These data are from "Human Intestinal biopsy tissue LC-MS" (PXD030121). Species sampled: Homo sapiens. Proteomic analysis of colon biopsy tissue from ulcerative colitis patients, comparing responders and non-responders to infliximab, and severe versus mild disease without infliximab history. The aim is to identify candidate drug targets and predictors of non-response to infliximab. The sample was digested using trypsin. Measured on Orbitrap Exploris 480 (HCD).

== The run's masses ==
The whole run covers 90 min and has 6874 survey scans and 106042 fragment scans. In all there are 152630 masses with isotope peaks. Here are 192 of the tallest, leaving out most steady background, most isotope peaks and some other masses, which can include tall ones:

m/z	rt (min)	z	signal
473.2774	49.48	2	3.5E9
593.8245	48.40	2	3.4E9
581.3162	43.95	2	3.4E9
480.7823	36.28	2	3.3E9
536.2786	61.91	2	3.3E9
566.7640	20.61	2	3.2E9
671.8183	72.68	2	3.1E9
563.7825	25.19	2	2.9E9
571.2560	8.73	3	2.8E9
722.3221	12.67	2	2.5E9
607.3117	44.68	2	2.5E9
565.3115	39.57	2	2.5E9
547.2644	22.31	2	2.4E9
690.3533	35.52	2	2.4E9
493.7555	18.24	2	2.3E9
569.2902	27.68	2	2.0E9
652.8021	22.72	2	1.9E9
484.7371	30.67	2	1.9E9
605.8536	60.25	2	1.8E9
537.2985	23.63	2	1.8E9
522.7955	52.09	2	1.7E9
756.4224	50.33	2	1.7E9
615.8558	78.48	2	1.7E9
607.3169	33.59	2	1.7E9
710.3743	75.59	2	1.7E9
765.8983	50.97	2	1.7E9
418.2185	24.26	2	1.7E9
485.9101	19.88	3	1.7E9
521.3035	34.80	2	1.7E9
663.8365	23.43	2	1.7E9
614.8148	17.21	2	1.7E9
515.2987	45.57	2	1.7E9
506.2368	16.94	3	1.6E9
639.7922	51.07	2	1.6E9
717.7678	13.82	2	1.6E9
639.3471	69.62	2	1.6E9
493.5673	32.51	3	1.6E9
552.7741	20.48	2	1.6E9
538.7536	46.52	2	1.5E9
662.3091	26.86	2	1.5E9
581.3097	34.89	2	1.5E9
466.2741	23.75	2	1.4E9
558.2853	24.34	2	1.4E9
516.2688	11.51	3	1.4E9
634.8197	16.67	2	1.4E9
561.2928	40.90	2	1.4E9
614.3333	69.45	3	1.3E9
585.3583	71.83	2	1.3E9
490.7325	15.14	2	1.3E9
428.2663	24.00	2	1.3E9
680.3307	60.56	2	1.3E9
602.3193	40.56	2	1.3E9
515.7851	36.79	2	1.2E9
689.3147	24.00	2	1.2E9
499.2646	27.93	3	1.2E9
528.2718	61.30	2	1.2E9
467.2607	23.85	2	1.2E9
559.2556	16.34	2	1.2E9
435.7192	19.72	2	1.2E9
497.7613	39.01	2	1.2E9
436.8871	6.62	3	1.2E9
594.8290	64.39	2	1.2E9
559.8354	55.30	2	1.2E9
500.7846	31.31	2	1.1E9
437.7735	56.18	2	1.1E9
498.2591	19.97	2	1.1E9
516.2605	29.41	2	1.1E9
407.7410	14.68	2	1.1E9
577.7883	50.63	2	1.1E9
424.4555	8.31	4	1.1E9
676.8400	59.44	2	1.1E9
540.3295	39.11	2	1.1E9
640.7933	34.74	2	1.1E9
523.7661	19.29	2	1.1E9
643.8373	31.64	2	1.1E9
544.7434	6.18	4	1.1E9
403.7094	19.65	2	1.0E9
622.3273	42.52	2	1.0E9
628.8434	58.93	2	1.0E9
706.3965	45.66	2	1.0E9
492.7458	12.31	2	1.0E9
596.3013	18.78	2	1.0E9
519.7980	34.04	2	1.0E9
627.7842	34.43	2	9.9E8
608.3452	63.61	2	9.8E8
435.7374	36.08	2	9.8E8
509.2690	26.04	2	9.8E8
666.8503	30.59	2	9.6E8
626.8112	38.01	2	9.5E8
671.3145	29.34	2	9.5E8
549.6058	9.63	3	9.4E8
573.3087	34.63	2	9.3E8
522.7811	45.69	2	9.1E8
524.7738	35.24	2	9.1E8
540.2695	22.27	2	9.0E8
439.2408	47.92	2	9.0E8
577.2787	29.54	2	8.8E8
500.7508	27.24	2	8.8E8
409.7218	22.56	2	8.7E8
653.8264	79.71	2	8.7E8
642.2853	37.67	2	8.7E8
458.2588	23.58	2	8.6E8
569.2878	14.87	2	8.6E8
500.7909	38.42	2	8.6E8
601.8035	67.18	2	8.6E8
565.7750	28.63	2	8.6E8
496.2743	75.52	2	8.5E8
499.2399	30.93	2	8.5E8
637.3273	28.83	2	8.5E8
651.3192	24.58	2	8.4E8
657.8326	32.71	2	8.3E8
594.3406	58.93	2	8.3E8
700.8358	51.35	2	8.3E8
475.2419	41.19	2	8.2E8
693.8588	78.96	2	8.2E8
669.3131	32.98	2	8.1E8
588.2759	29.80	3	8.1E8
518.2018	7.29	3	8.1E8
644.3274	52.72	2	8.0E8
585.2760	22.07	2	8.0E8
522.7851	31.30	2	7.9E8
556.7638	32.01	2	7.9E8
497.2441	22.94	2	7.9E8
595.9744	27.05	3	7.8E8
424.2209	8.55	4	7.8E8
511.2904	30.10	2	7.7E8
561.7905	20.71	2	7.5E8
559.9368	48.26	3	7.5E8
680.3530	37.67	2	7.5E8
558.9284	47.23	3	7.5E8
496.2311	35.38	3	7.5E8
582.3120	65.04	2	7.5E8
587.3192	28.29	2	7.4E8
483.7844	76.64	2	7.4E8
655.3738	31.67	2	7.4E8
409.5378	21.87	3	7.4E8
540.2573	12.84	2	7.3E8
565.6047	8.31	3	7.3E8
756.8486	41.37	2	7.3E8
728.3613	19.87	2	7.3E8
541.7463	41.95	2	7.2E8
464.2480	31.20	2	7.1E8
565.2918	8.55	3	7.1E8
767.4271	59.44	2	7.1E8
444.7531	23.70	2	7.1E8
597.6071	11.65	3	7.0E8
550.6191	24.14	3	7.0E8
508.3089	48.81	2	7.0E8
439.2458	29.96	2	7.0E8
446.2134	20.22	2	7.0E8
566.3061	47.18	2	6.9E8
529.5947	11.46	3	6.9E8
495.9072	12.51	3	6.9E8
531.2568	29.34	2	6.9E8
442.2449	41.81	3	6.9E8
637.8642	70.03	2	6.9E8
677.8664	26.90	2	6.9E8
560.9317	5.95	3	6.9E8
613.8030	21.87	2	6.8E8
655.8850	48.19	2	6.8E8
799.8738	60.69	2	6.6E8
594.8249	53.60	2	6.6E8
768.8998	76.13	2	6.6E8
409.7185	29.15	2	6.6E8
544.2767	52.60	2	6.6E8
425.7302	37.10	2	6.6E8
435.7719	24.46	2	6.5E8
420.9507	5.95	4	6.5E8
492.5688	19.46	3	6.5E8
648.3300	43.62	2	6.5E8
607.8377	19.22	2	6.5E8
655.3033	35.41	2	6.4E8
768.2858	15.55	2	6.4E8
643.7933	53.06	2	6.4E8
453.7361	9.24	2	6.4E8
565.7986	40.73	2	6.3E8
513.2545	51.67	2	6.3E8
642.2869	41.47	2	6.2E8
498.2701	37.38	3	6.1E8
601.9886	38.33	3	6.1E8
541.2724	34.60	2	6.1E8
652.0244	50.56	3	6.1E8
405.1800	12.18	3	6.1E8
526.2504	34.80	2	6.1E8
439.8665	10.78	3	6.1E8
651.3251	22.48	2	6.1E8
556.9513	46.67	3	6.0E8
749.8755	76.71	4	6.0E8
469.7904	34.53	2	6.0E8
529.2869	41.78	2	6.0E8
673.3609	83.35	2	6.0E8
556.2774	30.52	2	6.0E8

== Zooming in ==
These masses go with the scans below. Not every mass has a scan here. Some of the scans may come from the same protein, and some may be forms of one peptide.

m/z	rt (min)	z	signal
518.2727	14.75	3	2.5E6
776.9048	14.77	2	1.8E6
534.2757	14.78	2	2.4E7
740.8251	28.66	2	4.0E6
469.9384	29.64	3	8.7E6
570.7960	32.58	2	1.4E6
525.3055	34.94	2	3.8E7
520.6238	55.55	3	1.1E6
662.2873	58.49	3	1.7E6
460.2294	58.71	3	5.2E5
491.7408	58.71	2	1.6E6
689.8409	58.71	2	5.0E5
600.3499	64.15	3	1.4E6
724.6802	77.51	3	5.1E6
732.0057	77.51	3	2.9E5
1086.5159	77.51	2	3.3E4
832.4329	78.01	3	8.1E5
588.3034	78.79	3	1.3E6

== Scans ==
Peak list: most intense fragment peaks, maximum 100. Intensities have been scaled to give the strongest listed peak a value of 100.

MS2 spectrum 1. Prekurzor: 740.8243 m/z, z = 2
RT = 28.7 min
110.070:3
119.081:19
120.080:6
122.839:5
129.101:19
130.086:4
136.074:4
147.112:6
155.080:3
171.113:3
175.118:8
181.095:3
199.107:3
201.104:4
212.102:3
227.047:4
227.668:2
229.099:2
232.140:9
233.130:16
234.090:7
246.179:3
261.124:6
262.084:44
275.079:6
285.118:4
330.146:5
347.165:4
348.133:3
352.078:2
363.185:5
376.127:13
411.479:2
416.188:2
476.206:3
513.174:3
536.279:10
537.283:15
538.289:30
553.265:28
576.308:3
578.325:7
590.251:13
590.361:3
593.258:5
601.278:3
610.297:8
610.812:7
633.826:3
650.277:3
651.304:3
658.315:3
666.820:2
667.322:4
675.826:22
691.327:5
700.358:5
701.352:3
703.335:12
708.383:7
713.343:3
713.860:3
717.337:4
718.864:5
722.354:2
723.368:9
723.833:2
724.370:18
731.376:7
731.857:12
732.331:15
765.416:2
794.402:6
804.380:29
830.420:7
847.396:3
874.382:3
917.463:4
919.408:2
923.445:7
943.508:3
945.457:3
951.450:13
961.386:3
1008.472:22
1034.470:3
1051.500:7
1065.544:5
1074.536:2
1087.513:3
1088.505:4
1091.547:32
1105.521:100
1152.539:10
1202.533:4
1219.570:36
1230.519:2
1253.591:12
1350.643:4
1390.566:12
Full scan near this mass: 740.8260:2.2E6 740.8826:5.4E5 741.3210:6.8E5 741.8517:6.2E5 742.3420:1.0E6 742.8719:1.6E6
Annotation:
m/z 175.118: y1
m/z 232.140: y2
m/z 347.165: y3
m/z 476.206: y4
m/z 590.251: y5
m/z 703.335: y6
m/z 804.380: y7
m/z 951.450: y8
m/z 1008.472: y9
m/z 1105.521: y10
m/z 553.265: y10++
m/z 1219.570: y11
m/z 262.084: b2
m/z 376.127: b3
m/z 1087.513: y10-H2O
m/z 1088.505: y10-NH3
m/z 1202.533: y11-NH3
m/z 601.278: y11-H2O++
m/z 513.174: b5-NH3
m/z 874.382: b8-NH3
m/z 234.090: a2
m/z 348.133: a3
m/z 155.080: internal PG
m/z 212.102: internal NP
m/z 275.079: internal C[Carbamidomethyl]N
m/z 120.080: imm F
Leading candidate: TC[Carbamidomethyl]NPGFTLNEDGR, 99%

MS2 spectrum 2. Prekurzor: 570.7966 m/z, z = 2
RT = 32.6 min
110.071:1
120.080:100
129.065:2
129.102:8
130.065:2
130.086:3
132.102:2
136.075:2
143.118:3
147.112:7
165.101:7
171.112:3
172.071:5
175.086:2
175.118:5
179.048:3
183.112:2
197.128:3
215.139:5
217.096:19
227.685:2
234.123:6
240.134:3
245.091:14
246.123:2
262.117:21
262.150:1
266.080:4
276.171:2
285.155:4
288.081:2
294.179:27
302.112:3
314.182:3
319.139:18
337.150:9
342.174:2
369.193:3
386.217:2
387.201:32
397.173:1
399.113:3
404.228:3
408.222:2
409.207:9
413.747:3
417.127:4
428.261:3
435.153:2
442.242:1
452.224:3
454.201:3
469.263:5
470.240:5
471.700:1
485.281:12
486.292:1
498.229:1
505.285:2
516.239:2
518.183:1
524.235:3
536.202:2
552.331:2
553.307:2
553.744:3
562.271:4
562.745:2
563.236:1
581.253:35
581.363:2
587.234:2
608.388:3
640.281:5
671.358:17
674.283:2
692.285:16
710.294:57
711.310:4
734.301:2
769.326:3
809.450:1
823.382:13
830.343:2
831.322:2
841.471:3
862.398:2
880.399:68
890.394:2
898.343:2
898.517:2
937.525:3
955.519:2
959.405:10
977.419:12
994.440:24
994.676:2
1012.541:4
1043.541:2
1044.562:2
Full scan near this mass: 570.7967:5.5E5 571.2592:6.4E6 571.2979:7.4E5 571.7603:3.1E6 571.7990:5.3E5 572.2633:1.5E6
Annotation:
m/z 175.118: y1
m/z 428.261: y4
m/z 485.281: y5
m/z 671.358: y6
m/z 841.471: y8
m/z 955.519: y10
m/z 1012.541: y11
m/z 129.065: b2
m/z 470.240: b7
m/z 314.182: y3-NH3
m/z 452.224: b7-H2O
m/z 442.242: a7
Leading candidate: GAGGGGLWGPGVR, 90%

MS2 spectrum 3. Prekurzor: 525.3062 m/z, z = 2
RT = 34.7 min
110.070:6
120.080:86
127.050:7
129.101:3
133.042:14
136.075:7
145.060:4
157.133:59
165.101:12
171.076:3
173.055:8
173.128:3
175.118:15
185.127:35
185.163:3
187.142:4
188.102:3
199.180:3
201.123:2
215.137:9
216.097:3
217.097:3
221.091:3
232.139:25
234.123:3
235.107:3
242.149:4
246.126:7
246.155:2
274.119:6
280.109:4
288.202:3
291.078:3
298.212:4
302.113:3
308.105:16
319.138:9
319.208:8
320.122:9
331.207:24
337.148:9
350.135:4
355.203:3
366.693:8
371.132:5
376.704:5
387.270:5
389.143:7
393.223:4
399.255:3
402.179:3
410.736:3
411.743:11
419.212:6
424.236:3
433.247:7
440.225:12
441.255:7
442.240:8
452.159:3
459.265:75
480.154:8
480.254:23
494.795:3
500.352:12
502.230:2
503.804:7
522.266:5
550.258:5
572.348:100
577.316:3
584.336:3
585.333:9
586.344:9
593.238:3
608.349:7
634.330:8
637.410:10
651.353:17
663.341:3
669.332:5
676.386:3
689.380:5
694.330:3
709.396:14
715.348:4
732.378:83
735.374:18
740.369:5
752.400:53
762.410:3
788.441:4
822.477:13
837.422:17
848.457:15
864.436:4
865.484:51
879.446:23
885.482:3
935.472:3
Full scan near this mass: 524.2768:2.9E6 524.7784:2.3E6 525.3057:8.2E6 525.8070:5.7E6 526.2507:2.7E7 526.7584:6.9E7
Annotation:
m/z 175.118: y1
m/z 246.155: y2
m/z 393.223: y3
m/z 480.254: y4
m/z 651.353: y5
m/z 752.400: y6
m/z 376.704: y6++
m/z 865.484: y7
m/z 433.247: y7++
m/z 185.127: b2
m/z 298.212: b3
m/z 399.255: b4
m/z 634.330: y5-NH3
m/z 735.374: y6-NH3
m/z 848.457: y7-NH3
m/z 424.236: y7-H2O++
m/z 157.133: a2
m/z 120.080: imm F
Leading candidate: AIITK[Carbamyl]SFAR, 90%

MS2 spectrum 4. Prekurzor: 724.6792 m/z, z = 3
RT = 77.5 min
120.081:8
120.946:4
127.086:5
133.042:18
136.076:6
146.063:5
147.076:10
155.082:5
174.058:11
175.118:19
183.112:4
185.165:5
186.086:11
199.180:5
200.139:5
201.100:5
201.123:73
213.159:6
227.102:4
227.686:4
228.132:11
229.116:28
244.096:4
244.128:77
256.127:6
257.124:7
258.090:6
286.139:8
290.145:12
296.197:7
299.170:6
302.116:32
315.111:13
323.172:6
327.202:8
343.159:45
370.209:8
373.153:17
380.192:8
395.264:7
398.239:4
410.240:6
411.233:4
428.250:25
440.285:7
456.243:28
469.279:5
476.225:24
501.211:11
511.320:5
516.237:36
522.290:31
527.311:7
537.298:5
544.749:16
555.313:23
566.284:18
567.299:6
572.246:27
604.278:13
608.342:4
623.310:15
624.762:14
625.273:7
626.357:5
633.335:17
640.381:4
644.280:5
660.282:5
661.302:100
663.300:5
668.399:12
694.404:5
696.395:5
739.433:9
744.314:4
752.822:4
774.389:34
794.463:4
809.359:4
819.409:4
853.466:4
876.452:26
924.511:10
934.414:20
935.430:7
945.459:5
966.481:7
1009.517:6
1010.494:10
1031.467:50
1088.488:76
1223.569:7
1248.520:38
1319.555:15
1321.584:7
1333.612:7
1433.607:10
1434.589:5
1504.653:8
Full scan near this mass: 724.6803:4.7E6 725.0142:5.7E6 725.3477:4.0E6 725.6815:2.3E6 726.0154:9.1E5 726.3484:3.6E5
Annotation:
m/z 175.118: y1
m/z 290.145: y2
m/z 476.225: y3
m/z 604.278: y4
m/z 661.302: y5
m/z 774.389: y6
m/z 934.414: y7
m/z 1031.467: y8
m/z 516.237: y8++
m/z 1088.488: y9
m/z 544.749: y9++
m/z 1248.520: y10
m/z 624.762: y10++
m/z 1319.555: y11
m/z 660.282: y11++
m/z 1433.607: y12
m/z 752.822: y13++
m/z 809.359: y14++
m/z 229.116: b2
m/z 286.139: b3
m/z 343.159: b4
m/z 456.243: b5
m/z 555.313: b6
m/z 668.399: b7
m/z 739.433: b8
m/z 853.466: b9
m/z 924.511: b10
m/z 644.280: y5-NH3
m/z 744.314: y13-NH3++
m/z 935.430: y17-NH3++
m/z 537.298: b6-H2O
m/z 201.123: a2
m/z 428.250: a5
m/z 127.086: internal GP-CO
m/z 155.082: internal GP
m/z 185.165: internal IV-CO
m/z 186.086: internal AN
m/z 213.159: internal IV
m/z 228.132: internal LGG
m/z 257.124: internal ANA
m/z 258.090: internal PC[Carbamidomethyl]
m/z 299.170: internal LAN
m/z 315.111: internal C[Carbamidomethyl]GP
m/z 327.202: internal GGIV
m/z 370.209: internal LANA
m/z 398.239: internal VLAN
m/z 133.042: imm C(cam)
Leading candidate: DLGGIVLANAC[Carbamidomethyl]GPC[Carbamidomethyl]IGQWDR, 99%

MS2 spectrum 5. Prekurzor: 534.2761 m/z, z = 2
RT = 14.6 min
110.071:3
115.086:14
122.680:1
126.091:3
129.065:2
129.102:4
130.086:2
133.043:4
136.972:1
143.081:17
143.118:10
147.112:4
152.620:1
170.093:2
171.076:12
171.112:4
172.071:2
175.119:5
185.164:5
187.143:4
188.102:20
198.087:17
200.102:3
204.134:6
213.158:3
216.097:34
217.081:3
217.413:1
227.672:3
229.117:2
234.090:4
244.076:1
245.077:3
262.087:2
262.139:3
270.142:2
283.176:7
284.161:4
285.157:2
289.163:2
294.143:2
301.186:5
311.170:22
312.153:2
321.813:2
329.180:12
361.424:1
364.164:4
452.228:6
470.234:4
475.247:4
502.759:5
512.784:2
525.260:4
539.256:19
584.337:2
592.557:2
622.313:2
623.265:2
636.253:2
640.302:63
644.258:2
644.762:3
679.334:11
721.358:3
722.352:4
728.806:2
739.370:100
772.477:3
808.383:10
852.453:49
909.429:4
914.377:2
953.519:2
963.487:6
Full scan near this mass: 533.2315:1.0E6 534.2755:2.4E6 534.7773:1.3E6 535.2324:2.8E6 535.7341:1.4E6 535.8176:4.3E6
Annotation:
m/z 175.119: y1
m/z 289.163: y2
m/z 452.228: y3
m/z 539.256: y4
m/z 640.302: y5
m/z 739.370: y6
m/z 852.453: y7
m/z 216.097: b2
m/z 329.180: b3
m/z 721.358: y6-H2O
m/z 722.352: y6-NH3
m/z 198.087: b2-H2O
m/z 311.170: b3-H2O
m/z 312.153: b3-NH3
m/z 188.102: a2
m/z 301.186: a3
m/z 185.164: internal IV-CO
m/z 213.158: internal IV
Leading candidate: NTIVTSYNR, 99%
Probable second peptide in the scan: C[Carbamidomethyl]TEGFNVDK/2 at m/z 535.23, with y1 147.112, b2 262.087, y2 262.139, y4 475.247, y5 622.313, y6 679.334, y7 808.383, y8 909.429

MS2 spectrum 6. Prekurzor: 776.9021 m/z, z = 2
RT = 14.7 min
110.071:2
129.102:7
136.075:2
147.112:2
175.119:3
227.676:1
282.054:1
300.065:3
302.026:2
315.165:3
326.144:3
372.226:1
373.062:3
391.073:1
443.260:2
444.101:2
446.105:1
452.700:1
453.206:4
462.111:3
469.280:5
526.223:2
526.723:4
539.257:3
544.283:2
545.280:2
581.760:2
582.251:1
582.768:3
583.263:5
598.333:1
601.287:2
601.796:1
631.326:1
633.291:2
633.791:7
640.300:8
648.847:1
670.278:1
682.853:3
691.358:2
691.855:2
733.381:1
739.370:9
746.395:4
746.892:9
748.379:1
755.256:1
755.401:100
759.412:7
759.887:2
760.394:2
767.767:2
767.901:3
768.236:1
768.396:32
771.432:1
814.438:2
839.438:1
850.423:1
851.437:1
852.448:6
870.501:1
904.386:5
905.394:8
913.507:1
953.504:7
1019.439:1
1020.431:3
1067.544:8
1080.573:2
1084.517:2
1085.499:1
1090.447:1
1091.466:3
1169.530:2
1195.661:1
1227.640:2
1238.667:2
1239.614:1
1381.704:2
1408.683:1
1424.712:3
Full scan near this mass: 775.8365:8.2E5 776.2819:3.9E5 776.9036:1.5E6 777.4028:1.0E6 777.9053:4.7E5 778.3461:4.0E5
Annotation: no assignments
Leading candidate: none found

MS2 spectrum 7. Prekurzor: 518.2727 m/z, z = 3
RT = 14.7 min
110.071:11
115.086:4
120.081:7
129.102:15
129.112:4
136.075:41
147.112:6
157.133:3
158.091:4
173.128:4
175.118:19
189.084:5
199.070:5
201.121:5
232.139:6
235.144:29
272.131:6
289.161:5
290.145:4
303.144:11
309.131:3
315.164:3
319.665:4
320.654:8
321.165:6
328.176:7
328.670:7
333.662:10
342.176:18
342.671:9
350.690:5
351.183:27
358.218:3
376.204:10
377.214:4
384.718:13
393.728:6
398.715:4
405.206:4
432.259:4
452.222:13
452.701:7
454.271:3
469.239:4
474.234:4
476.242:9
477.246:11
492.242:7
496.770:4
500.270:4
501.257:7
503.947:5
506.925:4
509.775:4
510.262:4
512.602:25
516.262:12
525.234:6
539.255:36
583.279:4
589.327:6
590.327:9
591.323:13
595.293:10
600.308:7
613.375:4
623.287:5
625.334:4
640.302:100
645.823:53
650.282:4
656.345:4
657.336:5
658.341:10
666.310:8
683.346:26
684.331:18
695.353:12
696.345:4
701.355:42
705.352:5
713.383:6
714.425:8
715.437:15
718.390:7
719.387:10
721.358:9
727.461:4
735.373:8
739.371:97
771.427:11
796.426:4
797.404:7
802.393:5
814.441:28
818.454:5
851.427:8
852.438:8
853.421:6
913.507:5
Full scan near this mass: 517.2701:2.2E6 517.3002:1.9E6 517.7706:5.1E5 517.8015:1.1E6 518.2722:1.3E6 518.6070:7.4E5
Relative to scan 5, the neutral mass is about 485.26 Da heavier. The peaks in common include scan 5's y1, y2, y3, y4, y5 and y6. Shifted by that mass: scan 5's b2 to 701.355 (b6 here), b3 to 814.441 (b7 here).
Annotation:
m/z 175.118: y1
m/z 289.161: y2
m/z 452.222: y3
m/z 539.255: y4
m/z 640.302: y5
m/z 320.654: y5++
m/z 739.371: y6
m/z 315.164: b3
m/z 600.308: b5
m/z 701.355: b6
m/z 351.183: b6++
m/z 814.441: b7
m/z 913.507: b8
m/z 158.091: y1-NH3
m/z 272.131: y2-NH3
m/z 721.358: y6-H2O
m/z 469.239: b4-NH3
m/z 583.279: b5-NH3
m/z 683.346: b6-H2O
m/z 684.331: b6-NH3
m/z 342.176: b6-H2O++
m/z 342.671: b6-NH3++
m/z 796.426: b7-H2O
m/z 797.404: b7-NH3
m/z 398.715: b7-H2O++
m/z 512.602: parent-NH3+++
m/z 173.128: internal VT-CO
m/z 189.084: internal TS
m/z 201.121: internal VT
m/z 129.112: imm R
m/z 136.075: imm Y
Leading candidate: KGEK[Carbamyl]NTIVTSYNR, 90%

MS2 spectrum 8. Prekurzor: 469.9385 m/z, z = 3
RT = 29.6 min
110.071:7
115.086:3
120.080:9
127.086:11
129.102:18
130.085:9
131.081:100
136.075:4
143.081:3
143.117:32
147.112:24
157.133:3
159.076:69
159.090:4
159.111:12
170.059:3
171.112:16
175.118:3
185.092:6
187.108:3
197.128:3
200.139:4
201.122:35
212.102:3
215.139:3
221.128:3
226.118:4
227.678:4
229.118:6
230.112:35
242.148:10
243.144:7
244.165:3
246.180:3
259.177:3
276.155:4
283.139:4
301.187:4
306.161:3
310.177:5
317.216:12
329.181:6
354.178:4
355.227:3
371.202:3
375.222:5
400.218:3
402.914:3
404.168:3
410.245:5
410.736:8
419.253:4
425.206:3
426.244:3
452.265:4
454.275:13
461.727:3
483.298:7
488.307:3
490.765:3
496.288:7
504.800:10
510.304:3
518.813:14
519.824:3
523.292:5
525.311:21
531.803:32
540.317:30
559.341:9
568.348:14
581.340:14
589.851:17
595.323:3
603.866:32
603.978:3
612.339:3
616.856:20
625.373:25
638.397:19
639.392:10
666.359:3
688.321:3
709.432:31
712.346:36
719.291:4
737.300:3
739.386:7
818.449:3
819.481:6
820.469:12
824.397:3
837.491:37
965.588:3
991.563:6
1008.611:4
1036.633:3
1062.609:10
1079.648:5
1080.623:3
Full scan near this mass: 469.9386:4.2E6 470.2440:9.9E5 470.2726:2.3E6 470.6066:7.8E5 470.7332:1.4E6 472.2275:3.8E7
Annotation:
m/z 147.112: y1
m/z 317.216: y3
m/z 159.111: y3++
m/z 454.275: y4
m/z 525.311: y5
m/z 638.397: y6
m/z 709.432: y7
m/z 837.491: y8
m/z 419.253: y8++
m/z 504.800: y9++
m/z 540.317: y10++
m/z 589.851: y11++
m/z 625.373: y12++
m/z 159.076: b2
m/z 230.112: b3
m/z 329.181: b4
m/z 400.218: b5
m/z 129.102: y1-H2O
m/z 130.085: y1-NH3
m/z 820.469: y8-NH3
m/z 410.736: y8-NH3++
m/z 991.563: y9-NH3
m/z 496.288: y9-NH3++
m/z 1062.609: y10-NH3
m/z 531.803: y10-NH3++
m/z 581.340: y11-NH3++
m/z 616.856: y12-NH3++
m/z 212.102: b3-H2O
m/z 131.081: a2
m/z 301.187: a4
m/z 115.086: internal AA-CO
m/z 143.081: internal AA
m/z 143.117: internal AV-CO
m/z 171.112: internal AV
m/z 242.148: internal AAV
m/z 243.144: internal AK[Carbamyl]
m/z 371.202: internal AK[Carbamyl]Q
m/z 110.071: imm H
Leading candidate: SAAVAK[Carbamyl]QALAHGLK, 90%

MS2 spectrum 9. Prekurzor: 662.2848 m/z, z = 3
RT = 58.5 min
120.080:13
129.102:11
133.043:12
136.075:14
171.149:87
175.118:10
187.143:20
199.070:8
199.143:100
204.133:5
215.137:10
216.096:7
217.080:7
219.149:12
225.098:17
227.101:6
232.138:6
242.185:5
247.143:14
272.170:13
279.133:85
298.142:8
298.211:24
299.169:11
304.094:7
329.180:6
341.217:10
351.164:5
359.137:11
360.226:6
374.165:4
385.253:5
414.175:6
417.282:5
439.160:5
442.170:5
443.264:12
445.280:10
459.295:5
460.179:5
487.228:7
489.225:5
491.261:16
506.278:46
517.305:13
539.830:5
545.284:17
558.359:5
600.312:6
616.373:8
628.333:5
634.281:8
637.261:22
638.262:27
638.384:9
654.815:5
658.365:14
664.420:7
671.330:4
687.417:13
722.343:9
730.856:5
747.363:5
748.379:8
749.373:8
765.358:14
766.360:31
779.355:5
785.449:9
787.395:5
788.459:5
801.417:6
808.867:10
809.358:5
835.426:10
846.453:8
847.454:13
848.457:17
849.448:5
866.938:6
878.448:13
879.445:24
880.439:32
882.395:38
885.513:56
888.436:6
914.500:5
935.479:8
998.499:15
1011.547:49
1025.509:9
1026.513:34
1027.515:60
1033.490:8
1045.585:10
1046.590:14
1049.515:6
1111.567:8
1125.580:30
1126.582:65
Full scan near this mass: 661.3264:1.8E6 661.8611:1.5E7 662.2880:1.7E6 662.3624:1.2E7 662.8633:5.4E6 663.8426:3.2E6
Annotation:
m/z 175.118: y1
m/z 272.170: y2
m/z 385.253: y3
m/z 545.284: y4
m/z 658.365: y5
m/z 878.448: y7
m/z 935.479: y8
m/z 1049.515: y9
m/z 304.094: b3
m/z 133.043: imm C(cam)
m/z 136.075: imm Y
Leading candidate: GDMMC[Carbamidomethyl]VNQNGGYLC[Carbamidomethyl]IPR, 90%

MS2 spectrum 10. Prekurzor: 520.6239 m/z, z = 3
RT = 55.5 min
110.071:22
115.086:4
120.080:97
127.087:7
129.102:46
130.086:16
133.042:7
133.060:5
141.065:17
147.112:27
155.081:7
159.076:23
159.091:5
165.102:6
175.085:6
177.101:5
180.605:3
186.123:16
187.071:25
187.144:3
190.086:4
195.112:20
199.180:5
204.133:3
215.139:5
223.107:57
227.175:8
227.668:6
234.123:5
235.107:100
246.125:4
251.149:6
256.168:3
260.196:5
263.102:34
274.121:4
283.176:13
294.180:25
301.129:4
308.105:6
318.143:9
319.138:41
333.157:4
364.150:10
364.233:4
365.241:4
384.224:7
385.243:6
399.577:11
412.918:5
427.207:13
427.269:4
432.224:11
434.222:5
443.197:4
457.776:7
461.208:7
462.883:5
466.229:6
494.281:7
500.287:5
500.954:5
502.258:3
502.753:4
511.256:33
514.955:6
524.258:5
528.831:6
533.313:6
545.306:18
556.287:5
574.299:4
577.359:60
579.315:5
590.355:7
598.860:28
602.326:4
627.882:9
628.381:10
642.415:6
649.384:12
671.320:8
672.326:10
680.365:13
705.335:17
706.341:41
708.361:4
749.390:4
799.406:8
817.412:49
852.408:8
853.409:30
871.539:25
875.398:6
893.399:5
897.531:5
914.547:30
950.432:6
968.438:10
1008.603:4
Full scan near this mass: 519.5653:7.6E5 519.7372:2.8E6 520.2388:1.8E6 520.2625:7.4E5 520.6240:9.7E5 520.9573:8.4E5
Annotation:
m/z 147.112: y1
m/z 260.196: y2
m/z 187.144: y3++
m/z 533.313: y4
m/z 914.547: y7
m/z 457.776: y7++
m/z 598.860: y10++
m/z 399.577: y10+++
m/z 649.384: y11++
m/z 263.102: b2
m/z 364.150: b3
m/z 461.208: b4
m/z 129.102: y1-H2O
m/z 130.086: y1-NH3
m/z 590.355: y10-NH3++
m/z 235.107: a2
m/z 514.955: parent-NH3+++
m/z 283.176: internal PGK
m/z 384.224: internal TPGK
m/z 120.080: imm F
m/z 133.042: imm C(cam)
Leading candidate: DFTPGKPLK[Carbamyl]C[Carbamidomethyl]IIK, 80%; alternatively DFTPGK[Carbamyl]PLKC[Carbamidomethyl]IIK, 5%

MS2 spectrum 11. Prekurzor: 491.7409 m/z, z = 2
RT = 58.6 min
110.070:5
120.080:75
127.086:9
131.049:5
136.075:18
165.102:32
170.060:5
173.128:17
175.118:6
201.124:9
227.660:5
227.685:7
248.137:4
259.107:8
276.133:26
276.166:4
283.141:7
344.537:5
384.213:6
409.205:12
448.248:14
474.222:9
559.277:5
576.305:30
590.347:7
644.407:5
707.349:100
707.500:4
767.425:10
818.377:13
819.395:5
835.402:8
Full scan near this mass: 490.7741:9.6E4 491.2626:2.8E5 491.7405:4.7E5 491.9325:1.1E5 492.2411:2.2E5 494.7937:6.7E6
Annotation:
m/z 175.118: y1
m/z 276.166: y2
m/z 448.248: y4
m/z 576.305: y5
m/z 707.349: y6
m/z 835.402: y7
m/z 276.133: b2
m/z 559.277: y5-NH3
m/z 818.377: y7-NH3
m/z 409.205: y7-H2O++
m/z 259.107: b2-NH3
m/z 248.137: a2
m/z 120.080: imm F
Leading candidate: FQMQATTR, 99%

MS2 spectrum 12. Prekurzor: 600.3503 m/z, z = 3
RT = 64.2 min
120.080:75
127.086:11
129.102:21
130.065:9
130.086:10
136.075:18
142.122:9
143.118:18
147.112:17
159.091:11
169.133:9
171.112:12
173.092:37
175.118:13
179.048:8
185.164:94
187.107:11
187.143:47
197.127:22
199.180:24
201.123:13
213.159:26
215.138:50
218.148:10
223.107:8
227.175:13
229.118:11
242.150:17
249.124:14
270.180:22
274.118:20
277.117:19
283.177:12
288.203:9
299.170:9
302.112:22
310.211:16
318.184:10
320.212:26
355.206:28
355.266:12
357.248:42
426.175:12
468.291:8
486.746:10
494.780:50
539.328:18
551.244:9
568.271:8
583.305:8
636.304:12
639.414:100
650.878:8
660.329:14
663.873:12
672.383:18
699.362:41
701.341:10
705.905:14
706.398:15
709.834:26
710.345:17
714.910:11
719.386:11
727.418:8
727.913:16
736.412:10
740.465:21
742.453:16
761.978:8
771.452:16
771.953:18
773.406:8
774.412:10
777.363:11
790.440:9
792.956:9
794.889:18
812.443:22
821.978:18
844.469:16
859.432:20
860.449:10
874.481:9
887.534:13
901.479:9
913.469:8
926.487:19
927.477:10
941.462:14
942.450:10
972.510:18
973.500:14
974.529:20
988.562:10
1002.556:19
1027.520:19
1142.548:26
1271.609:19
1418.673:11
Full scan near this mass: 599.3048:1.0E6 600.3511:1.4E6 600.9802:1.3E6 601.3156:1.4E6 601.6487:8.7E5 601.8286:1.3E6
Annotation:
m/z 147.112: y1
m/z 357.248: y3
m/z 639.414: y6
m/z 320.212: y6++
m/z 740.465: y7
m/z 887.534: y8
m/z 1002.556: y9
m/z 672.383: y12++
m/z 736.412: y13++
m/z 792.956: y14++
m/z 215.138: b2
m/z 129.102: y1-H2O
m/z 130.086: y1-NH3
m/z 663.873: y12-NH3++
m/z 197.127: b2-H2O
m/z 310.211: b3-H2O
m/z 187.143: a2
m/z 283.177: internal PGK
m/z 299.170: internal IQG
m/z 120.080: imm F
Leading candidate: LTIQGLK[Carbamyl]DFTPGKPLK, 85%

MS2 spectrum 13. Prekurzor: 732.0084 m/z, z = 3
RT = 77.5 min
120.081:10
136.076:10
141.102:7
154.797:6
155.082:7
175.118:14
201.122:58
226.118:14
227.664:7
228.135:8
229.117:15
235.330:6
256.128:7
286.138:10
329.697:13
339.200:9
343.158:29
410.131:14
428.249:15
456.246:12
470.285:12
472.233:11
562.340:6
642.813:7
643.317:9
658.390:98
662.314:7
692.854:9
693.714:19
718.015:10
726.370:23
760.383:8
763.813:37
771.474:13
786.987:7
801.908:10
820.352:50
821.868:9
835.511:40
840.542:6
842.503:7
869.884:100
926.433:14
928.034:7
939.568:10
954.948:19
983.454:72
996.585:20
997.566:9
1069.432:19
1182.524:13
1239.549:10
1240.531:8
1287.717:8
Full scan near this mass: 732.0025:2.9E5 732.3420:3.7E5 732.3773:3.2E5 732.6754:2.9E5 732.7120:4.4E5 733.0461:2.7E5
Annotation:
m/z 175.118: y1
m/z 763.813: y13++
m/z 820.352: y14++
m/z 869.884: y15++
m/z 926.433: y16++
m/z 954.948: y17++
m/z 983.454: y18++
m/z 229.117: b2
m/z 286.138: b3
m/z 343.158: b4
m/z 456.246: b5
m/z 201.122: a2
m/z 428.249: a5
m/z 155.082: internal GP
m/z 228.135: internal LGG
Leading candidate: DLGGIVLANAC[Carbamidomethyl]GPC[Carbamidomethyl]IGQWDR + a sodium ion in place of a proton (+21.982 Da) (site open), 40%

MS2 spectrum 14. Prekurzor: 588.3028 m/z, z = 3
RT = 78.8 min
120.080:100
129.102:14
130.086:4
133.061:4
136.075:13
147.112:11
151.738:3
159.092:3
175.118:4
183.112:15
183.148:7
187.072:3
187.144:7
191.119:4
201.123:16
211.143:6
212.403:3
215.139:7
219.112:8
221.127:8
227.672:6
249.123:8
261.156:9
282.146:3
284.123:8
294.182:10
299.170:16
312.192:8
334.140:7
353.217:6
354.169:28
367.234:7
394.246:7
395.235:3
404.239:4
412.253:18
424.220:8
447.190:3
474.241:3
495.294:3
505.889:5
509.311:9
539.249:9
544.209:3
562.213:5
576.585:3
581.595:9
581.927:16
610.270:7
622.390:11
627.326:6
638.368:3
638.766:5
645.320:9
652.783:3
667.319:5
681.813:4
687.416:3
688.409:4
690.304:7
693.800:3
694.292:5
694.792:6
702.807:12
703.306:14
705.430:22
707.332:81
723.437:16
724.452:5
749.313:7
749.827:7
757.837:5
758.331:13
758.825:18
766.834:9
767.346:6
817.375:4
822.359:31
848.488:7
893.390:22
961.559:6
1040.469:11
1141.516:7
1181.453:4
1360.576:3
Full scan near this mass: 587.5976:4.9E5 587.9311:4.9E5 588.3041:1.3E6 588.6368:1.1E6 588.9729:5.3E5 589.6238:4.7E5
Annotation:
m/z 147.112: y1
m/z 261.156: y2
m/z 424.220: y3
m/z 539.249: y4
m/z 707.332: y6
m/z 354.169: y6++
m/z 822.359: y7
m/z 893.390: y8
m/z 1040.469: y9
m/z 1141.516: y10
m/z 299.170: b3
m/z 412.253: b4
m/z 509.311: b5
m/z 622.390: b6
m/z 723.437: b7
m/z 129.102: y1-H2O
m/z 130.086: y1-NH3
m/z 690.304: y6-NH3
m/z 667.319: y12-H2O++
m/z 282.146: b3-NH3
m/z 394.246: b4-H2O
m/z 395.235: b4-NH3
m/z 705.430: b7-H2O
m/z 183.148: internal LP-CO
m/z 187.072: internal AD
m/z 187.144: internal LT-CO
m/z 191.119: internal FA-CO
m/z 211.143: internal LP
m/z 215.139: internal LT
m/z 219.112: internal FA
m/z 221.127: internal TF-CO
m/z 249.123: internal TF
m/z 284.123: internal ADP
m/z 294.182: internal PLT-H2O
m/z 312.192: internal PLT
m/z 334.140: internal FAD
m/z 645.320: internal PLTFAD
m/z 120.080: imm F
m/z 136.075: imm Y
Leading candidate: QGLLPLTFADPADYNK, 99%

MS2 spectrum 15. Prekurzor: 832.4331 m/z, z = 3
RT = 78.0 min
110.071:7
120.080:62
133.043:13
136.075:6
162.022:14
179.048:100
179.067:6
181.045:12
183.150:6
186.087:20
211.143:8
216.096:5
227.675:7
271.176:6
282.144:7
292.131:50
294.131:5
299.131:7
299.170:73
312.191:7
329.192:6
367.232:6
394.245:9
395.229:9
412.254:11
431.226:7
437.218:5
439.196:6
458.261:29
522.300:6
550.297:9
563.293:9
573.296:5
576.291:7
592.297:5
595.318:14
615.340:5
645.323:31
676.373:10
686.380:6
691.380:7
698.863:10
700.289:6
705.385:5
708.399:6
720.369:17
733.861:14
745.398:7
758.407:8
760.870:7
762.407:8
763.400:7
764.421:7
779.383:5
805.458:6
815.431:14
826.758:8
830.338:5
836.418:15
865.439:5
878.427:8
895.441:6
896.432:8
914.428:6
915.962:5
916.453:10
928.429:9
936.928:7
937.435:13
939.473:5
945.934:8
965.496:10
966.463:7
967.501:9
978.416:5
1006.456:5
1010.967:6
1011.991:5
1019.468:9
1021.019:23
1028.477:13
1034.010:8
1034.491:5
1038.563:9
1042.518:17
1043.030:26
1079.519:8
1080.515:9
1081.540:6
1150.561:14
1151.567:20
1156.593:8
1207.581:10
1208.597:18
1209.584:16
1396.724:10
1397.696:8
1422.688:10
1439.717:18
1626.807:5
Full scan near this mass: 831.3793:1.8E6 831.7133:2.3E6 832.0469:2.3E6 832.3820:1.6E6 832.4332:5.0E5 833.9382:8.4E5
Annotation:
m/z 458.261: y4
m/z 595.318: y5
m/z 708.399: y6
m/z 1156.593: y9
m/z 1439.717: y12
m/z 720.369: y12++
m/z 1042.518: y18++
m/z 186.087: b2
m/z 299.170: b3
m/z 412.254: b4
m/z 691.380: y6-NH3
m/z 1422.688: y12-NH3
m/z 878.427: y15-NH3++
m/z 1034.010: y18-NH3++
m/z 282.144: b3-NH3
m/z 394.245: b4-H2O
m/z 395.229: b4-NH3
m/z 1038.563: b10-H2O
m/z 271.176: a3
m/z 826.758: parent-NH3+++
m/z 312.191: internal PLT
m/z 645.323: internal PLTFAD
m/z 110.071: imm H
m/z 120.080: imm F
m/z 136.075: imm Y
Leading candidate: QGLLPLTFADPADYNK[Carbamyl]IHPVDK, 40%

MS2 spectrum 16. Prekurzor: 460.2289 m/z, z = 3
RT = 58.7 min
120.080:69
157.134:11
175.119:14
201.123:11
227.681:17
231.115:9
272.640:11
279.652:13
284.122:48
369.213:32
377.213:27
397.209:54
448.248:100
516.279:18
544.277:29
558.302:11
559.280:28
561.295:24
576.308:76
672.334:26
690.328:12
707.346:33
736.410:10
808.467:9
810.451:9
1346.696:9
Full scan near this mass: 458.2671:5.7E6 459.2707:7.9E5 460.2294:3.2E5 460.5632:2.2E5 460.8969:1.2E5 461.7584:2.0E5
Compared with scan 11, this peptide measures about 396.20 Da heavier. The two peak together, so the shorter may have broken off the longer in the ion source. Recurring here: scan 11's y1, y4, y5 and y6. Moved by the same mass: that scan's b2 to 672.334 (b6 here).
Annotation:
m/z 175.119: y1
m/z 377.213: y3
m/z 448.248: y4
m/z 576.308: y5
m/z 707.346: y6
m/z 284.122: b3
m/z 397.209: b4
m/z 544.277: b5
m/z 672.334: b6
m/z 558.302: y5-H2O
m/z 559.280: y5-NH3
m/z 279.652: y5-H2O++
m/z 690.328: y6-NH3
m/z 369.213: a4
m/z 516.279: a5
m/z 120.080: imm F
Leading candidate: PADIFQMQATTR, 99%

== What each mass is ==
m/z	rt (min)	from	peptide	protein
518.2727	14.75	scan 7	KGEK[Carbamyl]NTIVTSYNR	ACO2
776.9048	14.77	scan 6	unassigned	-
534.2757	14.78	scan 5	NTIVTSYNR	ACO2
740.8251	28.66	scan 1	TC[Carbamidomethyl]NPGFTLNEDGR	FBLN5
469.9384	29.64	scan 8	SAAVAK[Carbamyl]QALAHGLK	ACO2
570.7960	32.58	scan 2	GAGGGGLWGPGVR	GLRX5
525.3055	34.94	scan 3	AIITK[Carbamyl]SFAR	ACO2
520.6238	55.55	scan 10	DFTPGKPLK[Carbamyl]C[Carbamidomethyl]IIK (site uncertain)	ACO2
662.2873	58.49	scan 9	GDMMC[Carbamidomethyl]VNQNGGYLC[Carbamidomethyl]IPR	FBLN5
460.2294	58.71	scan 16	PADIFQMQATTR	FBLN5
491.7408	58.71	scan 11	FQMQATTR	FBLN5
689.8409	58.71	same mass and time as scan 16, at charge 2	PADIFQMQATTR	FBLN5
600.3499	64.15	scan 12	LTIQGLK[Carbamyl]DFTPGKPLK	ACO2
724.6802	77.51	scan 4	DLGGIVLANAC[Carbamidomethyl]GPC[Carbamidomethyl]IGQWDR	ACO2
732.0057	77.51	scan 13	DLGGIVLANAC[Carbamidomethyl]GPC[Carbamidomethyl]IGQWDR + a sodium ion in place of a proton (+21.982 Da) (site open) (only a guess)	ACO2, if the peptide is right
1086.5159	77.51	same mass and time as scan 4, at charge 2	DLGGIVLANAC[Carbamidomethyl]GPC[Carbamidomethyl]IGQWDR	ACO2
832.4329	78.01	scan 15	QGLLPLTFADPADYNK[Carbamyl]IHPVDK (only a guess)	ACO2, if the peptide is right
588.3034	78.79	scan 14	QGLLPLTFADPADYNK	ACO2

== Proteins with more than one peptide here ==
- Scans 1, 9, 11 and 16: 4 peptides of Fibulin-5 (FBLN5, Q9UBX5). These scans cover residues 55-71, 191-203 and 362-373 of its 448 residues.
- Scans 3, 4, 5, 7, 8, 10, 12 and 14: 8 peptides of Aconitate hydratase, mitochondrial (ACO2, Q99798). These scans cover residues 396-409, 438-457, 462-474, 685-693, 702-717 and 724-743 of its 780 residues. Scans 13 and 15 may belong here too.